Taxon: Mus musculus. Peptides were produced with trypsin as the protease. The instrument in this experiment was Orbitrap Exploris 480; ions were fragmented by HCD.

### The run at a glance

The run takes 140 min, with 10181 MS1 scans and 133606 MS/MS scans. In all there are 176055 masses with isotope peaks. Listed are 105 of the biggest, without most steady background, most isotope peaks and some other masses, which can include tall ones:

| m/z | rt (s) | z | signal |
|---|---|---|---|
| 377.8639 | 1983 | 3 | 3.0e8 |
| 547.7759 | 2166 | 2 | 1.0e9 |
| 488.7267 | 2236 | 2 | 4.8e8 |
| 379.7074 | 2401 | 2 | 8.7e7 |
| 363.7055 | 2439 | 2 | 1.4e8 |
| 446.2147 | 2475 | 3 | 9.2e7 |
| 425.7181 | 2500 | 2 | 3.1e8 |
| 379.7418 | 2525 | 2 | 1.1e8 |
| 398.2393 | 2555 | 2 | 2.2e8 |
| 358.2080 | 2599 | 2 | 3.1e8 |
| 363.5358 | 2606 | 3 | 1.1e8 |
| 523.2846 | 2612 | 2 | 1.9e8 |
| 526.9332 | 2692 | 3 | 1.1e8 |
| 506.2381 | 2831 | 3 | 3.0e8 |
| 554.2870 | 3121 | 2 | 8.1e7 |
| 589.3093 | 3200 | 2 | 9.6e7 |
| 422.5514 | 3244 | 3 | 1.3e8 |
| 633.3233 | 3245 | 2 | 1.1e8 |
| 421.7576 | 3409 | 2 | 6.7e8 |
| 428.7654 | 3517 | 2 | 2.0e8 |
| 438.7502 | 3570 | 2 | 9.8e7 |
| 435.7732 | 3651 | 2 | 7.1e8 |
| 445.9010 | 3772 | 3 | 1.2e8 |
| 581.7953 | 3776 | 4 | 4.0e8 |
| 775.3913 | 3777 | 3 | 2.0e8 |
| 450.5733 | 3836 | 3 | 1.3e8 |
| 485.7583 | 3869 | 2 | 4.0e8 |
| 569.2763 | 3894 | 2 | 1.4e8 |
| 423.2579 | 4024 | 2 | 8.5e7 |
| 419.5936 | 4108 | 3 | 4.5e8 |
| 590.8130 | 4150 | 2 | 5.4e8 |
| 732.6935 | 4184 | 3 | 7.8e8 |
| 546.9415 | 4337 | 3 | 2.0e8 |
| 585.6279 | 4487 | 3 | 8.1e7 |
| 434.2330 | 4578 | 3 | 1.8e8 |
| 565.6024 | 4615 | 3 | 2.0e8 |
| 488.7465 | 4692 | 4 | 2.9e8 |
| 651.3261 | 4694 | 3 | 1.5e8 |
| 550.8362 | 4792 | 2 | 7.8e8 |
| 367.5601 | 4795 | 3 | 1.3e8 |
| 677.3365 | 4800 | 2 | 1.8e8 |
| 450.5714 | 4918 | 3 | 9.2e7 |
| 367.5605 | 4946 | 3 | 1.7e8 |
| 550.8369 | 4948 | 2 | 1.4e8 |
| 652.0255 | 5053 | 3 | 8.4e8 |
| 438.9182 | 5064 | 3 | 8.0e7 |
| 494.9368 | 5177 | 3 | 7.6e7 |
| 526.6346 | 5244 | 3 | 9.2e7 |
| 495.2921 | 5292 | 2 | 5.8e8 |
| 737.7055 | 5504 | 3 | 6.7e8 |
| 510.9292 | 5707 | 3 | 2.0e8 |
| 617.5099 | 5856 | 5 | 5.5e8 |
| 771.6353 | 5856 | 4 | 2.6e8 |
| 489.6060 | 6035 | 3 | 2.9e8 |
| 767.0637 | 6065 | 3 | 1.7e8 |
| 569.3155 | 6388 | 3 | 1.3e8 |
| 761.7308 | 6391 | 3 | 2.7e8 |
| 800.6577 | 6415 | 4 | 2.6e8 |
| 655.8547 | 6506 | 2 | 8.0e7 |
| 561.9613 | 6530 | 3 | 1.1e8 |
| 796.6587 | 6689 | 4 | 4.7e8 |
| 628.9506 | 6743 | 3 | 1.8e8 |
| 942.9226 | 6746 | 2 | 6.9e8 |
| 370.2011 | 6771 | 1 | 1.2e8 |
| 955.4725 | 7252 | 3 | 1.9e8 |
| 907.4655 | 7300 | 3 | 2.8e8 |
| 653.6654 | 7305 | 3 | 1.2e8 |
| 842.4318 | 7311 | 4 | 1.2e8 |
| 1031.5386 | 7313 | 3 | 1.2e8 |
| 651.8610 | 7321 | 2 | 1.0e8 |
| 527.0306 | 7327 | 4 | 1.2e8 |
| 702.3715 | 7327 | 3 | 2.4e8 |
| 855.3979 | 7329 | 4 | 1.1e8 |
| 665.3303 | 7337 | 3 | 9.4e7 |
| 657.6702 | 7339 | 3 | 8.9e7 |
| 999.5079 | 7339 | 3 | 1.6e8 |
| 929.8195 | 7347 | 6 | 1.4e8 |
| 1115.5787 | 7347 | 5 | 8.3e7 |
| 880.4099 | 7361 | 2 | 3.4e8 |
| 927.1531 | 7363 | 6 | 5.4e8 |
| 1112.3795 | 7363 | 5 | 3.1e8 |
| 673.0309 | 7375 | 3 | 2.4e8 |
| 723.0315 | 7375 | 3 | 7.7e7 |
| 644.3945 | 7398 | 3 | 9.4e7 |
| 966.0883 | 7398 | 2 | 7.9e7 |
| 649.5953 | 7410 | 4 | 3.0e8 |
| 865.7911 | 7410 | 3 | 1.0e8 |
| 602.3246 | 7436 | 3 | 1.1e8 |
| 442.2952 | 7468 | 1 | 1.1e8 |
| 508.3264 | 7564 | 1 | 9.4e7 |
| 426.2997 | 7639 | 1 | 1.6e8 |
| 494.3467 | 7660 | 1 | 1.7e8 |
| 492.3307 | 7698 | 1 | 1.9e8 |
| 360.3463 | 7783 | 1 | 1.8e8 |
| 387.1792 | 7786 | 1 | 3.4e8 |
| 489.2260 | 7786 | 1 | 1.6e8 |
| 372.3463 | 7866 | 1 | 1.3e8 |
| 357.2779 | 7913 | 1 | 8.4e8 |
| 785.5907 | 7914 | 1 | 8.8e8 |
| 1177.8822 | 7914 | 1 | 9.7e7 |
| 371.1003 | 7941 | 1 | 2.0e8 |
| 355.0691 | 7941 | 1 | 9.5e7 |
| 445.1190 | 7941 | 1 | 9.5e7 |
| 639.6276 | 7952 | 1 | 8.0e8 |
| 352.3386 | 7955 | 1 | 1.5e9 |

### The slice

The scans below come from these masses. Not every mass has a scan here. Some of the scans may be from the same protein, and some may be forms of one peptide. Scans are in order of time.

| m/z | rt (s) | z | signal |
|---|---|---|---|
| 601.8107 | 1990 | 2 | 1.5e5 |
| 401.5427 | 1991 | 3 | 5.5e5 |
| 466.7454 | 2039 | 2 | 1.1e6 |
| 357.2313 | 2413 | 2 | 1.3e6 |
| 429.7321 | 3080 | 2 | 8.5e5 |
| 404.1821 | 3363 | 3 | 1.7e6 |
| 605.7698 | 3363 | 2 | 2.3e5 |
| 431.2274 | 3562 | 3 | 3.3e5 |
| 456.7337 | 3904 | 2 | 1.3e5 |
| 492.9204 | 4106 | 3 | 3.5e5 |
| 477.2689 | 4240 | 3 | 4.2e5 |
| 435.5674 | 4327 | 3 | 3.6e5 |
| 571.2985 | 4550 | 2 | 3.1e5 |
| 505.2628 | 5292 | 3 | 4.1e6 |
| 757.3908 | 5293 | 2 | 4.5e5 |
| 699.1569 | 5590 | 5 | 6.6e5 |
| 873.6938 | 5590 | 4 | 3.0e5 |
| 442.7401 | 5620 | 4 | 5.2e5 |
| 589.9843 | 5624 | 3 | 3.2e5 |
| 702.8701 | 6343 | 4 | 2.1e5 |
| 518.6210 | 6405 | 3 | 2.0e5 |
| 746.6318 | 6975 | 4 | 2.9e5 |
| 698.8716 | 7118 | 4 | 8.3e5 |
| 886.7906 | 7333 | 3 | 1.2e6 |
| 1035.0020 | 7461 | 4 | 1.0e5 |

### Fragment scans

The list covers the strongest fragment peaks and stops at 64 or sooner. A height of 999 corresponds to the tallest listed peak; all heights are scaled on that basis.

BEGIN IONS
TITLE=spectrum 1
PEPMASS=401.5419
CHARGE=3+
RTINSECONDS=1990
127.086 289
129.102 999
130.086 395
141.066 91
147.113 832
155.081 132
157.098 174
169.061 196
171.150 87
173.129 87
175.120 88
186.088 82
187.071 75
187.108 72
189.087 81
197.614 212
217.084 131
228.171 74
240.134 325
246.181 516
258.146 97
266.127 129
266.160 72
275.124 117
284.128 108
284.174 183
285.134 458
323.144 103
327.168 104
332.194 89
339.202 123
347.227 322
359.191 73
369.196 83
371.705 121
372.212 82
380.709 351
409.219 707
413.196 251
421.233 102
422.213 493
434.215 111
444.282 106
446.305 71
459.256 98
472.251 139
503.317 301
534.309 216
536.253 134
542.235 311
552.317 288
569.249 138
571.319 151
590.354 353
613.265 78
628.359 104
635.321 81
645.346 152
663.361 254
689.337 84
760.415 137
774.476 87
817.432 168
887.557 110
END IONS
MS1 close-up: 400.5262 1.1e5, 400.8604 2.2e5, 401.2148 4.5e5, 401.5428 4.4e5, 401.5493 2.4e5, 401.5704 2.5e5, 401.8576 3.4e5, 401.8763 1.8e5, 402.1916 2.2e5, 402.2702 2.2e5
Fragment annotation: y1-H2O at 129.102 | y1-NH3 at 130.086 | y1 at 147.113 | y2-H2O at 228.171 | int. GVT-H2O at 240.134 | y2 at 246.181 | int. GVT at 258.146 | b2 at 285.134 | y3 at 347.227 | b3 at 413.196 | y4 at 446.305 | y5 at 503.317 | b4 at 542.235 | y6 at 590.354 | b5 at 613.265
Putative IDs:
1) FHQEASGVTVK	very strong

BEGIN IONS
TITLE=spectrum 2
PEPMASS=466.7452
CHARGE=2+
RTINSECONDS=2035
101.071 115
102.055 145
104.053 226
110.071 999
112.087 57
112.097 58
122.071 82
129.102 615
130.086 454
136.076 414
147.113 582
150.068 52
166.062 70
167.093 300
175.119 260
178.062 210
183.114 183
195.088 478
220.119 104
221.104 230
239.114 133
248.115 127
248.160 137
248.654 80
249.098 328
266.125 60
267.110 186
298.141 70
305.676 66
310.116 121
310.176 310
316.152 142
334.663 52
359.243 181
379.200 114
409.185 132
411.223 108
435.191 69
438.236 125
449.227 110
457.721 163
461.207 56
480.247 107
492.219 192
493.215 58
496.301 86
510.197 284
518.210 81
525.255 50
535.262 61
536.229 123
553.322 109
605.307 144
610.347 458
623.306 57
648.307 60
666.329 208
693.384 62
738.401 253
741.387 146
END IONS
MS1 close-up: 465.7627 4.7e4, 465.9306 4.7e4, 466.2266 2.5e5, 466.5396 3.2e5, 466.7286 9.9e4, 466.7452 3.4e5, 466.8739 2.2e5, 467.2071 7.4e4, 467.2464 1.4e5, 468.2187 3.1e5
Fragment annotation: imm H at 110.071 | y1-H2O at 129.102 | y1-NH3 at 130.086 | imm Y at 136.076 | y1 at 147.113 | a2 at 167.093 | b2 at 195.088 | int. DVT-H2O at 298.141 | b3 at 310.116 | y2 at 310.176 | int. DVT at 316.152 | b4 at 409.185 | y7(2+) at 438.236 | b5-H2O at 492.219 | b6-H2O at 605.307 | b6 at 623.306 | y6 at 738.401
Putative IDs:
1) GHDVTIYK	very strong
Likely also present: HEAGDM[+15.9949]MGGHAIR (3+, m/z 466.54): y1 at 175.119 | b2 at 267.110 | y3 at 359.243 | y4 at 496.301 | b5 at 510.197 | y5 at 553.322 | y6 at 610.347 | y7 at 741.387

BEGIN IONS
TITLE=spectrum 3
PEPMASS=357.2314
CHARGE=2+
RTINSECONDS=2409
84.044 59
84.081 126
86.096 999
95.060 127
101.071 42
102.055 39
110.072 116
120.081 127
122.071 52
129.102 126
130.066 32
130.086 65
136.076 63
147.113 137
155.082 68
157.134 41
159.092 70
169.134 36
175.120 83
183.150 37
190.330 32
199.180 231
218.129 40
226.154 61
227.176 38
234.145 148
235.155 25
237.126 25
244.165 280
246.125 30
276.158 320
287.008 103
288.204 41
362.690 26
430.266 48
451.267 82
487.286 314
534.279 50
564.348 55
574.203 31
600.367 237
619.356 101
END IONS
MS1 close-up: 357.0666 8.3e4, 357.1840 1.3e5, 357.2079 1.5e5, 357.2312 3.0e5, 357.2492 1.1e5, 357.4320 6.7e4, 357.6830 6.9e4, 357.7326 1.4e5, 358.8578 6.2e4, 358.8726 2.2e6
Fragment annotation: imm K-NH3 at 84.081 | imm L/I at 86.096 | y1-H2O at 129.102 | y1-NH3 at 130.086 | y1 at 147.113 | int. GP at 155.082 | a2 at 199.180 | b2 at 227.176 | y2 at 234.145 | y4 at 430.266 | y5 at 487.286 | y6 at 600.367
Putative IDs:
1) ILGPVSK	very strong

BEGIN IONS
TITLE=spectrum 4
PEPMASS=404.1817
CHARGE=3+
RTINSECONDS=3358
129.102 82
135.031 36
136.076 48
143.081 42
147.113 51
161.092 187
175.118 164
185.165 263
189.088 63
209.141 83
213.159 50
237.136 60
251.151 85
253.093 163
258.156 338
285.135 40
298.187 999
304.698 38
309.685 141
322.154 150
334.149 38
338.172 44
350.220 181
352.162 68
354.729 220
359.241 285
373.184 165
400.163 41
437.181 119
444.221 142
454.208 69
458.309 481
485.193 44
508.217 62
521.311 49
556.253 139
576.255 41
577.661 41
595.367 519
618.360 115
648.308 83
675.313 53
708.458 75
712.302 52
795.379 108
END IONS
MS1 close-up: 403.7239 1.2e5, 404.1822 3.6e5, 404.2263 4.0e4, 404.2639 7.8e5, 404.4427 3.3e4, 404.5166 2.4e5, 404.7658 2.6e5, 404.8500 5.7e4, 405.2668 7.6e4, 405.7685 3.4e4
Fragment annotation: y1 at 175.118 | y2-CH4SO at 258.156 | y2 at 322.154 | b3-H2O at 334.149 | b3 at 352.162 | y3-CH4SO at 373.184 | y3 at 437.181 | y4-CH4SO at 444.221 | y4 at 508.217 | b5 at 556.253 | y6-CH4SO at 648.308 | y6 at 712.302 | y7-CH4SO at 795.379
Putative IDs:
1) VDHFGFADM[+15.9949]R	strong

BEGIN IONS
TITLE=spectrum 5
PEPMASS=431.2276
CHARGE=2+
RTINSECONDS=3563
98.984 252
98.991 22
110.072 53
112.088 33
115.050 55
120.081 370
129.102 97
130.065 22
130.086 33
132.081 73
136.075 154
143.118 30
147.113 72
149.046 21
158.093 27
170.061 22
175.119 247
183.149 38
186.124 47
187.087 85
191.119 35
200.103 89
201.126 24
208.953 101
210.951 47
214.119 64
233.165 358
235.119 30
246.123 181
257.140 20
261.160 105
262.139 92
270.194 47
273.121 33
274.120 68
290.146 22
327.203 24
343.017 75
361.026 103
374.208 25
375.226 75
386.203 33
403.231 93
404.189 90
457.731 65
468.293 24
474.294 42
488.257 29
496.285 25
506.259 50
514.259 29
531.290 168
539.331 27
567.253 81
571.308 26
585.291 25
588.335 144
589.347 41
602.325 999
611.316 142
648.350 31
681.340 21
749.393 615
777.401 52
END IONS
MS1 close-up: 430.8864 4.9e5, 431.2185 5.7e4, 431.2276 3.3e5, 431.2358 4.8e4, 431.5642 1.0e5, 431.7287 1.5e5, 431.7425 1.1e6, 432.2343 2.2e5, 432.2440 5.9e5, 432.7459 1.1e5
Fragment annotation: y1-H2O at 129.102 | y1-NH3 at 130.086 | y1 at 147.113 | a2 at 246.123 | y2 at 262.139 | b2 at 274.120 | y3 at 375.226 | y4 at 474.294 | y5-NH3 at 571.308 | y5 at 588.335
Putative IDs:
1) SWNVIDK	strong
Likely also present: RLPEDLYNDR (3+, m/z 430.89): y1 at 175.119 | b2 at 270.194 | y2 at 290.146 | y3 at 404.189 | b4 at 496.285 | y4 at 567.253 | b5 at 611.316

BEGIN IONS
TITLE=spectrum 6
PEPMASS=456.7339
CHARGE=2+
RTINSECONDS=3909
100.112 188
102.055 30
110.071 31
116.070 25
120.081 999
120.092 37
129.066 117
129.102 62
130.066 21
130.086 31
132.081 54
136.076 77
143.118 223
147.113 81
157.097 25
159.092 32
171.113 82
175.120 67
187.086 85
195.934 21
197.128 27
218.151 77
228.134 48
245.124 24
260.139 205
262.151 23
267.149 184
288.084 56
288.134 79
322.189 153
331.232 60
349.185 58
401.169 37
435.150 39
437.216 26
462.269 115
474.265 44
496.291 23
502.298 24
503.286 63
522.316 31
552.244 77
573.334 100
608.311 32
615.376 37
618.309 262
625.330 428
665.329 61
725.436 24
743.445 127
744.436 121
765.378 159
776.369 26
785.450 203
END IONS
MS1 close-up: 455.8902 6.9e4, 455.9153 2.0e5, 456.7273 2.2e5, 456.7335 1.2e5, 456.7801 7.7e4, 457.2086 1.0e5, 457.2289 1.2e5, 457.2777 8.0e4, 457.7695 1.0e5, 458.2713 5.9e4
Fragment annotation: imm Y at 136.076 | imm W at 159.092 | y1 at 175.120 | y2-NH3 at 245.124 | a2 at 260.139 | y2 at 262.151 | b2 at 288.134 | y3 at 349.185 | y4 at 462.269 | y5-NH3 at 608.311 | y5 at 625.330
Putative IDs:
1) TWYLSSR	very strong
Likely also present: FFDGDLAK (2+, m/z 456.73): y1 at 147.113 | y2 at 218.151 | y3 at 331.232 | y5 at 503.286 | y6 at 618.309 | y7 at 765.378

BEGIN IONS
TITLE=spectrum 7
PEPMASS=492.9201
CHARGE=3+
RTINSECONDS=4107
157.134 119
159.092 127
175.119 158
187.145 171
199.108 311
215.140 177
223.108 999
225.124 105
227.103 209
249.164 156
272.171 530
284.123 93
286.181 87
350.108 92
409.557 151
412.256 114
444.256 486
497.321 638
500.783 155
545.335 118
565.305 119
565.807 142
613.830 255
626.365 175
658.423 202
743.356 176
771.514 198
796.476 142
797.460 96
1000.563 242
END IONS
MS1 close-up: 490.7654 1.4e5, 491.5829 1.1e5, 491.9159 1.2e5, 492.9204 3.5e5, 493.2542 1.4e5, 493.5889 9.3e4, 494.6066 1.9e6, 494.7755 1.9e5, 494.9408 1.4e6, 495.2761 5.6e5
Fragment annotation: y1 at 175.119 | int. PE-CO at 199.108 | a2 at 223.108 | int. PE at 227.103 | y4(2+) at 249.164 | y2 at 272.171 | int. PEG at 284.123 | y11(3+) at 409.557 | y4 at 497.321 | y9(2+) at 500.783 | y10(2+) at 565.305 | y10(2+) isotope at 565.807 | y11(2+) at 613.830 | y5 at 626.365 | y7 at 796.476 | y9 at 1000.563
Putative IDs:
1) SYPEGFGLEPKPR	very strong

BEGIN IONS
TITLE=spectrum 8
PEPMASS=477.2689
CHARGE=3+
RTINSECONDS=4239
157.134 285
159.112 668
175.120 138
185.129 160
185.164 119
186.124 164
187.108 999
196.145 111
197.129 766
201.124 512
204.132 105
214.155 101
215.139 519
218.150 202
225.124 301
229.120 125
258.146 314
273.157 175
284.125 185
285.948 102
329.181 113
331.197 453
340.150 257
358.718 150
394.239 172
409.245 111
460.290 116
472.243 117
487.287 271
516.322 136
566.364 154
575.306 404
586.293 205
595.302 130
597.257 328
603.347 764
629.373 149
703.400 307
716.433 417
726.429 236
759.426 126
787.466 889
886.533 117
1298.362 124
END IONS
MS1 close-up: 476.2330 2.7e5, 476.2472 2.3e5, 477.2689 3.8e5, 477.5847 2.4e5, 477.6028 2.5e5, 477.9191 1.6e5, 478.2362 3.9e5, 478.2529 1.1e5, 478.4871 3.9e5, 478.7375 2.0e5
Fragment annotation: a2 at 215.139 | b2-H2O at 225.124 | int. SVA at 258.146 | int. SGK at 273.157 | int. ALSG at 329.181 | y3 at 331.197 | b3-H2O at 340.150 | y7(2+) at 358.718 | y8(2+) at 394.239 | y10(2+) at 487.287 | y6 at 603.347 | y7 at 716.433 | y8 at 787.466 | y9 at 886.533
Putative IDs:
1) ELDVSVALSGKPSK	very strong

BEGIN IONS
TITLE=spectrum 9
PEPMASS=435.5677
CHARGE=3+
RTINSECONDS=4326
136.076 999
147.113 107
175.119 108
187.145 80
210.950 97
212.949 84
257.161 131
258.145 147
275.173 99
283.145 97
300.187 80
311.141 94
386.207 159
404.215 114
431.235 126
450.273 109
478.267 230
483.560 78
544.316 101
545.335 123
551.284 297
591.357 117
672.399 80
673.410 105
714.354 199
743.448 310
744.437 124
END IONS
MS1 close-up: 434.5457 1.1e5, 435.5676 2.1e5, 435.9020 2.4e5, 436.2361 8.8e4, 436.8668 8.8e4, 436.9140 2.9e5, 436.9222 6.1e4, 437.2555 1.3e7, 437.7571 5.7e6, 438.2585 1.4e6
Fragment annotation: imm Y at 136.076 | y1 at 147.113 | y2-H2O at 257.161 | y2-NH3 at 258.145 | y2 at 275.173 | int. YF-CO at 283.145 | int. YF at 311.141 | y3-H2O at 386.207 | y3 at 404.215 | a4 at 450.273 | b4 at 478.267 | y4 at 551.284 | b5 at 591.357 | y5 at 714.354
Putative IDs:
1) KYSVLYFEQK	very strong

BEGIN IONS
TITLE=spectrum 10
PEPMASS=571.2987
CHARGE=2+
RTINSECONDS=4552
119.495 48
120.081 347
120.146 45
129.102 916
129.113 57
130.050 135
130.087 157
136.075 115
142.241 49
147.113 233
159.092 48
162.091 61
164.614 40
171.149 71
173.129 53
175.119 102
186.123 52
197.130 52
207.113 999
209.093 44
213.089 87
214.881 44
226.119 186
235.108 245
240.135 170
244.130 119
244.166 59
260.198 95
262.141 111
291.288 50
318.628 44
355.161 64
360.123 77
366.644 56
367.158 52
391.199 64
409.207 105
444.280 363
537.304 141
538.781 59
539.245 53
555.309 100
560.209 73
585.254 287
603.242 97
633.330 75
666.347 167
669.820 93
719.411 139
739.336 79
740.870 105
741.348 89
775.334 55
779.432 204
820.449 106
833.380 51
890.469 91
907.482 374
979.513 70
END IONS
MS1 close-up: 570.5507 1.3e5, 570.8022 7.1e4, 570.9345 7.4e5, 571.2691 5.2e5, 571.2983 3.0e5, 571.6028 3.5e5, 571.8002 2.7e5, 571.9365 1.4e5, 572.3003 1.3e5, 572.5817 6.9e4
Fragment annotation: imm F at 120.081 | y1-H2O at 129.102 | y1-NH3 at 130.087 | y1 at 147.113 | a2 at 207.113 | int. QP at 226.119 | b2 at 235.108 | y2 at 260.198 | y4 at 444.280 | y5-NH3 at 555.309 | y6 at 719.411 | y7 at 820.449 | y8-NH3 at 890.469 | y8 at 907.482
Putative IDs:
1) SFSTFQPSLK	very strong

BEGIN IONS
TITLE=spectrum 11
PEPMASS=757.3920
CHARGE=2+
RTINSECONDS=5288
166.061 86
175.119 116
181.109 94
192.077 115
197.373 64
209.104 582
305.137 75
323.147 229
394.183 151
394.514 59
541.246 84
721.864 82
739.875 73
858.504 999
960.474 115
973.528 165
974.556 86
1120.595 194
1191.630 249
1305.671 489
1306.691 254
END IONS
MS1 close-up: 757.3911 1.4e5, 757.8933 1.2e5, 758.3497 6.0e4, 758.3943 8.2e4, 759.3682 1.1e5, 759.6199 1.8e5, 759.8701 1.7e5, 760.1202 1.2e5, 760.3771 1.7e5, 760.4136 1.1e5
Fragment annotation: y1 at 175.119 | a2 at 181.109 | b2 at 209.104 | b3-H2O at 305.137 | b3 at 323.147 | b4 at 394.183 | b5 at 541.246 | y13(2+) at 721.864 | y8 at 858.504 | y9 at 973.528 | y10 at 1120.595 | y11 at 1191.630 | y12 at 1305.671
Putative IDs:
1) AHNAFDPSSVLLSR	very strong

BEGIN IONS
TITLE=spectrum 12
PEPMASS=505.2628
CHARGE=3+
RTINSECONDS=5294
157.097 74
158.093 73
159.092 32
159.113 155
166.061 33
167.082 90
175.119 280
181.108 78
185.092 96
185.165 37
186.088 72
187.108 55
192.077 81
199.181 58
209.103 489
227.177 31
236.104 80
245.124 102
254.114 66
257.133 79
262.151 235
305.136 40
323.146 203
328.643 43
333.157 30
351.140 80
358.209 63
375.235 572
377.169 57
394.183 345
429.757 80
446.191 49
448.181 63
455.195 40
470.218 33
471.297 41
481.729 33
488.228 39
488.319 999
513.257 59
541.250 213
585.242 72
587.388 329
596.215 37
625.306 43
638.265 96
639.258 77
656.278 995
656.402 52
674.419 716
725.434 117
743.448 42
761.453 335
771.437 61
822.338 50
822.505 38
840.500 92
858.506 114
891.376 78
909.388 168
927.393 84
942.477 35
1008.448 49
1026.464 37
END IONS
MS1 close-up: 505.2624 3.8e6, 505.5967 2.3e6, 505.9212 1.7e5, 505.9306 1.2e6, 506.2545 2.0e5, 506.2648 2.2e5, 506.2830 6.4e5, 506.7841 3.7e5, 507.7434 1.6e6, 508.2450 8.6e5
The same neutral mass as scan 11, at another charge and at about the same time. Recurring here: scan 11's b2, b3, b4, b5, y1 and y8.
Fragment annotation: int. PS-CO at 157.097 | y1-NH3 at 158.093 | int. SV-CO at 159.113 | int. PS-H2O at 167.082 | y1 at 175.119 | a2 at 181.108 | int. PS at 185.092 | int. NA at 186.088 | int. SV at 187.108 | int. LL-CO at 199.181 | b2 at 209.103 | int. LL at 227.177 | y2-NH3 at 245.124 | y2 at 262.151 | b3-H2O at 305.136 | b3 at 323.146 | b6(2+) at 328.643 | int. NAF at 333.157 | y3-NH3 at 358.209 | y3 at 375.235 | b7(2+) at 377.169 | b4 at 394.183 | y8(2+) at 429.757 | int. NAFD at 448.181 | b9-H2O(2+) at 455.195 | int. HNAF at 470.218 | y4-NH3 at 471.297 | y4 at 488.319 | a5 at 513.257 | b5 at 541.250 | y5 at 587.388 | b6-H2O at 638.265 | b6-NH3 at 639.258 | b6 at 656.278 | y6 at 674.419 | y7-H2O at 743.448 | y7 at 761.453 | y8-H2O at 840.500 | y8 at 858.506 | b9-H2O at 909.388 | b9 at 927.393 | b10-H2O at 1008.448 | b10 at 1026.464
Putative IDs:
1) AHNAFDPSSVLLSR	very strong

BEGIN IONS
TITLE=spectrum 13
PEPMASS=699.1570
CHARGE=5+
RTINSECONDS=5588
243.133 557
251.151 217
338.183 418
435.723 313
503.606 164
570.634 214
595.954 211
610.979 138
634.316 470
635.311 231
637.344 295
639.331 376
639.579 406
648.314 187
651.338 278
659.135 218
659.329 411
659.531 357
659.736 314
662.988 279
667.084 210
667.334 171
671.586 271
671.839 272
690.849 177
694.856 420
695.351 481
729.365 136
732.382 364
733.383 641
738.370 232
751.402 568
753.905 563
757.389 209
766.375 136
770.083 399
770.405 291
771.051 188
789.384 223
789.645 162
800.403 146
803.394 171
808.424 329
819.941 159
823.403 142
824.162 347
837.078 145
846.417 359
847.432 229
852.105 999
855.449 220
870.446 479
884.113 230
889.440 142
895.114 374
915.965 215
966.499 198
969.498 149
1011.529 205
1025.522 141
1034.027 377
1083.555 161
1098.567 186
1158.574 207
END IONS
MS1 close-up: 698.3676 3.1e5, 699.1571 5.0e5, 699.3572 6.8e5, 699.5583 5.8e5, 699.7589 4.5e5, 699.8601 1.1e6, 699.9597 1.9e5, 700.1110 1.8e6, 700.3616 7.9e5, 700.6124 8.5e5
Fragment annotation: b3 at 338.183 | y8(2+) at 435.723 | y6 at 634.316 | b6 at 651.338 | y29(5+) at 659.135 | y29(5+) isotope at 659.329 | y29(5+) 2nd isotope at 659.531 | y29(5+) 3rd isotope at 659.736 | y7 at 733.383 | b7 at 738.370 | y14(2+) at 753.905 | b14-NH3(2+) at 823.403 | y8 at 870.446 | b9 at 966.499 | y9 at 969.498 | y10 at 1083.555 | b19(2+) at 1098.567
Putative IDs:
1) SLHLEASLDKELYYHGEPLNVNVHVTNNSAK	strong

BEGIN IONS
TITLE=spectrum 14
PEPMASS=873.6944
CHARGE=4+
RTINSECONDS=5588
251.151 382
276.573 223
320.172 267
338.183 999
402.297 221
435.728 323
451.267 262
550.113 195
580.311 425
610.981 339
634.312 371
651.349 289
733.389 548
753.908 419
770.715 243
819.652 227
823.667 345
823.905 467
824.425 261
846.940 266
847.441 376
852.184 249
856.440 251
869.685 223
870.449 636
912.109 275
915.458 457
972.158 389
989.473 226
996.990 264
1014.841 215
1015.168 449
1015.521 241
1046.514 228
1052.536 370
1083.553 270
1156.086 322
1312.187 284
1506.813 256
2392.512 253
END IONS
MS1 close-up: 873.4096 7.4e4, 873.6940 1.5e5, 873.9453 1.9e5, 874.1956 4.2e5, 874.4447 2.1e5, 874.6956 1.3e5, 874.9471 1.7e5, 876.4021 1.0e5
The same neutral mass as scan 13, at another charge and at about the same time. Shared peaks include scan 13's b3, b6, y6, y7, y8, y8(2+), y10 and y14(2+).
Fragment annotation: int. LH at 251.151 | b3-H2O at 320.172 | b3 at 338.183 | y8(2+) at 435.728 | b4 at 451.267 | b5 at 580.311 | y6 at 634.312 | b6 at 651.349 | y7 at 733.389 | y14(2+) at 753.908 | b20(3+) at 770.715 | y29(4+) at 823.667 | y16(2+) at 846.940 | y16(2+) isotope at 847.441 | y8 at 870.449 | y17(2+) at 915.458 | y18(2+) at 996.990 | y10 at 1083.553 | y14 at 1506.813
Putative IDs:
1) SLHLEASLDKELYYHGEPLNVNVHVTNNSAK	strong

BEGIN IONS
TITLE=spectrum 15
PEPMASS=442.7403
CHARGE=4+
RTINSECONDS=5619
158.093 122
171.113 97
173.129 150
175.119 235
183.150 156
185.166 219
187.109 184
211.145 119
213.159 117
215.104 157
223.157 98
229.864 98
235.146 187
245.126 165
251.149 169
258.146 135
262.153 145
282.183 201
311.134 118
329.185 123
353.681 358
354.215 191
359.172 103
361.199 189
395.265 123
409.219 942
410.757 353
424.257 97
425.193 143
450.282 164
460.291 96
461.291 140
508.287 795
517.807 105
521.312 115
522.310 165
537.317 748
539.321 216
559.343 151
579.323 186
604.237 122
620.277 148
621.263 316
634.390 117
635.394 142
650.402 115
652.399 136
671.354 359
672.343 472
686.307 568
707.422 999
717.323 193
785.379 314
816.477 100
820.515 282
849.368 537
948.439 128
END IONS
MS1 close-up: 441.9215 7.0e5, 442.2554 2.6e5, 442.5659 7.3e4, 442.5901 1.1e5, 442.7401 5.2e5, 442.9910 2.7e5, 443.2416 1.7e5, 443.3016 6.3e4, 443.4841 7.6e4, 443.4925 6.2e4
Fragment annotation: b5(2+) at 311.134 | y6(2+) at 354.215 | y7(2+) at 410.757 | b7(2+) at 425.193 | y3 at 450.282 | y8(2+) at 460.291 | y9(2+) at 517.807 | y4 at 537.317 | b5-NH3 at 604.237 | b5 at 621.263 | y5 at 650.402 | y6 at 707.422 | b6-NH3 at 717.323 | y7 at 820.515 | b7 at 849.368 | b8 at 948.439
Putative IDs:
1) YGREDLDVLGLSFRK	very strong
Likely also present: EKPLALYVFSR (3+, m/z 441.59): y1 at 175.119 | b2 at 258.146 | y2 at 262.153 | y3 at 409.219 | y4 at 508.287 | b5 at 539.321 | y5 at 671.354

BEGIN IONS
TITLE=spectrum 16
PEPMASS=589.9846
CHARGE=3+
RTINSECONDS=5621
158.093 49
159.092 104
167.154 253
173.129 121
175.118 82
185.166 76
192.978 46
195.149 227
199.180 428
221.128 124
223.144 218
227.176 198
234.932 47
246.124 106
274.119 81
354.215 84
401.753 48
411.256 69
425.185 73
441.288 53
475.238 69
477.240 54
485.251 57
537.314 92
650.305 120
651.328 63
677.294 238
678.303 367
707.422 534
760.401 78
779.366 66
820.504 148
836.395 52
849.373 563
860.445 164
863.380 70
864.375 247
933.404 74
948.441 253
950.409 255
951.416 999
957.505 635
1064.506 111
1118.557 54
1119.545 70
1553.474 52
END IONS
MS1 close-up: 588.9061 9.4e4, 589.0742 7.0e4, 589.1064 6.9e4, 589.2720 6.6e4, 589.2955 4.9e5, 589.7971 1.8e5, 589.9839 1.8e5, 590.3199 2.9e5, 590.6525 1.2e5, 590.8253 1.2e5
Same neutral mass as scan 15, in a different charge state and at about the same time. The peaks in common include that scan's b7, b7(2+), b8, y4, y6, y6(2+) and y7.
Fragment annotation: y6(2+) at 354.215 | y7-H2O(2+) at 401.753 | b7(2+) at 425.185 | y4 at 537.314 | b12-NH3(2+) at 651.328 | y6 at 707.422 | y7 at 820.504 | b7 at 849.373 | b8 at 948.441 | b10 at 1118.557
Putative IDs:
1) YGREDLDVLGLSFRK	strong

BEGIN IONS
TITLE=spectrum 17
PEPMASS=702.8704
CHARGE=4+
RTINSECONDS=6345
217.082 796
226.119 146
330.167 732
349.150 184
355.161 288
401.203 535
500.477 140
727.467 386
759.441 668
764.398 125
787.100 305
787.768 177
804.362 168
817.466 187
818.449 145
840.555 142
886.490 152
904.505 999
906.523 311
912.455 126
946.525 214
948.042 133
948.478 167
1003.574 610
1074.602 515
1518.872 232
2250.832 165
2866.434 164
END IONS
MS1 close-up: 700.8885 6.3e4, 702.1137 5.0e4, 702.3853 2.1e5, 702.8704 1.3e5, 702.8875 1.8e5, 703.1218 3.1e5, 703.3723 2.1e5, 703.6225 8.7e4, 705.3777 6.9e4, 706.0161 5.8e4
Fragment annotation: b3 at 349.150 | int. PQE at 355.161 | y6 at 727.467 | y13(2+) at 759.441 | y21(3+) at 787.100 | b7 at 804.362 | y7 at 840.555 | y17(2+) at 946.525
Putative IDs:
1) NAYTPQEIM[+15.9949]GGIPNSEHLLPELLKK	strong
Likely also present: SELAVSSELDLLK (2+, m/z 702.38): b2 at 217.082 | b3 at 330.167 | b4 at 401.203 | y7 at 817.466 | y8 at 904.505 | y9 at 1003.574 | y10 at 1074.602

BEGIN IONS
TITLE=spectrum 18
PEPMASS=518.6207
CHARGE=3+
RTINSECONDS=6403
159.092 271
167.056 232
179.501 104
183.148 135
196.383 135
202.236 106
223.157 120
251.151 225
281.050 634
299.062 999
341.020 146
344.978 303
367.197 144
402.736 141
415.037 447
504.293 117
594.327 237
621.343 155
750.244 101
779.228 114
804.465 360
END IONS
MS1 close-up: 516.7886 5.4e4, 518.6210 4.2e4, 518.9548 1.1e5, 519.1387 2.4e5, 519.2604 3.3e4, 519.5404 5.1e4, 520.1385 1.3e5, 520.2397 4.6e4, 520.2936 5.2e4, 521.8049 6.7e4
Fragment annotation: imm W at 159.092 | a2 at 223.157 | b2 at 251.151 | y3 at 367.197 | y7(2+) at 402.736 | y5 at 594.327 | y7 at 804.465
Putative IDs:
1) HLLAWEPLNLGYK	strong

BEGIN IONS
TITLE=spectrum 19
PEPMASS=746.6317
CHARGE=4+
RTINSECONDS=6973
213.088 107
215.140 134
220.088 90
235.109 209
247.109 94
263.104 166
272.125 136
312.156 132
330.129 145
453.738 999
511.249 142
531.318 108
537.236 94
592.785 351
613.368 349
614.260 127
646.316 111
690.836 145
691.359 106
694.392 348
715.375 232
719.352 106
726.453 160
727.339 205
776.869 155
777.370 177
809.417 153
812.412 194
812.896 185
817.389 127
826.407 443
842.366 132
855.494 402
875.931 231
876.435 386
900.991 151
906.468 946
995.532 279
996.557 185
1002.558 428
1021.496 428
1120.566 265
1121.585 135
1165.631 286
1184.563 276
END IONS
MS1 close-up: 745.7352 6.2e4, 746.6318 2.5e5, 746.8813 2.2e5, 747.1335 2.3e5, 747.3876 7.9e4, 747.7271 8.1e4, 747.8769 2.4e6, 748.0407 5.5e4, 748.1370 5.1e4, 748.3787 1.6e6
Fragment annotation: int. DP at 213.088 | a2 at 235.109 | b2 at 263.104 | int. VDG at 272.125 | int. VDP at 312.156 | y7(2+) at 453.738 | y8(2+) at 511.249 | y4 at 531.318 | b10(2+) at 592.785 | b5 at 614.260 | b12(2+) at 690.836 | y5 at 694.392 | b6 at 727.339 | b14(2+) at 776.869 | b14(2+) isotope at 777.370 | y6 at 809.417 | b15-H2O(2+) at 817.389 | b15(2+) at 826.407 | b7 at 842.366 | b16(2+) at 875.931 | b16(2+) isotope at 876.435 | y7 at 906.468 | y8 at 1021.496 | y9 at 1120.566 | b10 at 1184.563
Putative IDs:
1) DFVDHLDKVDPVDGVVLVDPDYLKDR	very strong

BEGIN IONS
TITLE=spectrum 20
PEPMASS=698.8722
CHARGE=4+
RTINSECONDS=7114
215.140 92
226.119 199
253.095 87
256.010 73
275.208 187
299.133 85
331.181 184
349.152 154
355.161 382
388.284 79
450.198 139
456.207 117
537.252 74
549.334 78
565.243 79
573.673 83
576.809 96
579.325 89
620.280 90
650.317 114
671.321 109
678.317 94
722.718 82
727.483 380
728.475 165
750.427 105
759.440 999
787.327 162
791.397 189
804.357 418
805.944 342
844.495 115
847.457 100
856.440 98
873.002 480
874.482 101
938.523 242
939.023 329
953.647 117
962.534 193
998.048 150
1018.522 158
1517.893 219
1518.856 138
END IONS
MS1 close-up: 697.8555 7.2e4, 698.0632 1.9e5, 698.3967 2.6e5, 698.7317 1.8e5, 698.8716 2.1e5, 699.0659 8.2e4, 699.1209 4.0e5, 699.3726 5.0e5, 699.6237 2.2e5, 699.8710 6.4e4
Against scan 17, this peptide measures about 15.99 Da lighter. Shared peaks include scan 17's b3, b7, y6 and y13(2+). Moved by the same mass, divided by the ion's charge: that scan's y17(2+) to 938.523.
Fragment annotation: int. PQ at 226.119 | y2 at 275.208 | b3 at 349.152 | int. PQE at 355.161 | b4 at 450.198 | int. TPQE at 456.207 | int. PNSEH at 565.243 | y6 at 727.483 | y13-H2O(2+) at 750.427 | y13(2+) at 759.440 | b7-NH3 at 787.327 | b7 at 804.357 | y15(2+) at 844.495 | y16(2+) at 873.002 | y17(2+) at 938.523 | y17(2+) isotope at 939.023 | y8 at 953.647 | y13 at 1517.893
Putative IDs:
1) NAYTPQEIMGGIPNSEHLLPELLKK	strong

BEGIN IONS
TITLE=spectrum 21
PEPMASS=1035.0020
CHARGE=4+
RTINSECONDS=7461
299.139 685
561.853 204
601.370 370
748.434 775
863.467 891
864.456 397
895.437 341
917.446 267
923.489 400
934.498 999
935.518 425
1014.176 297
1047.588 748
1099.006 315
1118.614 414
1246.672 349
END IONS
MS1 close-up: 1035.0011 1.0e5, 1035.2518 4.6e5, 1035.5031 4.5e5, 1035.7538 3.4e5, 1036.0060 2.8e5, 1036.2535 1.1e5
Fragment annotation: a2 at 299.139 | y5 at 601.370 | y6 at 748.434 | y7 at 863.467 | y8 at 934.498 | y9 at 1047.588 | y10 at 1118.614 | y11 at 1246.672
Putative IDs:
1) YYGESLPFGQDSFKDSQHLNFLTSEQALADFAELIR	weak

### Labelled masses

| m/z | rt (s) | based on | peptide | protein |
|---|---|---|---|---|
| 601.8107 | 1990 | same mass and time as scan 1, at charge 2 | FHQEASGVTVK | Wdfy4 |
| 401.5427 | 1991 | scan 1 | FHQEASGVTVK | Wdfy4 |
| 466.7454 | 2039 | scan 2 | GHDVTIYK | Vsir |
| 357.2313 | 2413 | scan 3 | ILGPVSK | Vsir |
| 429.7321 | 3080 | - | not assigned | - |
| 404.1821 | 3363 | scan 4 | VDHFGFADM[+15.9949]R | Prcp |
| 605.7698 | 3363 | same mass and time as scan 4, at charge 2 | VDHFGFADM[+15.9949]R | Prcp |
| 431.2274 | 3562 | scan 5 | SWNVIDK | Prcp |
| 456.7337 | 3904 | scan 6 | TWYLSSR | Vsir |
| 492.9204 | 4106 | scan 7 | SYPEGFGLEPKPR | Wdfy4 |
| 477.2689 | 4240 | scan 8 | ELDVSVALSGKPSK | Wdfy4 |
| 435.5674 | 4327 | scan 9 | KYSVLYFEQK | Prcp |
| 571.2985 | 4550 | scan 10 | SFSTFQPSLK | Wdfy4 |
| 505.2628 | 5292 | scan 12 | AHNAFDPSSVLLSR | Prcp |
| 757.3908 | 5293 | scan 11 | AHNAFDPSSVLLSR | Prcp |
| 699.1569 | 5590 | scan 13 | SLHLEASLDKELYYHGEPLNVNVHVTNNSAK | Arrb2 |
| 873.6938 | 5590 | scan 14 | SLHLEASLDKELYYHGEPLNVNVHVTNNSAK | Arrb2 |
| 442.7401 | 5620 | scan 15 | YGREDLDVLGLSFRK | Arrb2 |
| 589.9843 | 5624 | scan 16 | YGREDLDVLGLSFRK | Arrb2 |
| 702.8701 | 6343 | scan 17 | NAYTPQEIM[+15.9949]GGIPNSEHLLPELLKK | Galns |
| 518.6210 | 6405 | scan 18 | HLLAWEPLNLGYK | Wdfy4 |
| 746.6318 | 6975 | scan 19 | DFVDHLDKVDPVDGVVLVDPDYLKDR | Arrb2 |
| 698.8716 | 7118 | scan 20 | NAYTPQEIMGGIPNSEHLLPELLKK | Galns |
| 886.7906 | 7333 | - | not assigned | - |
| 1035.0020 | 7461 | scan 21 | YYGESLPFGQDSFKDSQHLNFLTSEQALADFAELIR (uncertain) | Prcp, if the peptide is right |

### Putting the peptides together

- Scans 1, 7, 8, 10 and 18: 5 peptides of WD repeat- and FYVE domain-containing protein 4 (Wdfy4, E9Q2M9). These scans cover residues 371-381, 2067-2079, 2297-2309, 2506-2515 and 3137-3150 of its 3183 residues.
- Scans 2, 3 and 6: 3 peptides of V-type immunoglobulin domain-containing suppressor of T-cell activation (Vsir, Q9D659). These scans cover residues 56-77 of its 308 residues.
- Scans 4, 5, 9, 11 and 12: 4 peptides of Lysosomal Pro-X carboxypeptidase (Prcp, Q7TMR0). These scans cover residues 45-64, 238-244 and 459-472 of its 491 residues. Scan 21 may belong here too.
- Scans 13, 14, 15, 16 and 19: 3 peptides of Beta-arrestin-2 (Arrb2, Q91YI4). These scans cover residues 27-52, 64-78 and 198-228 of its 410 residues.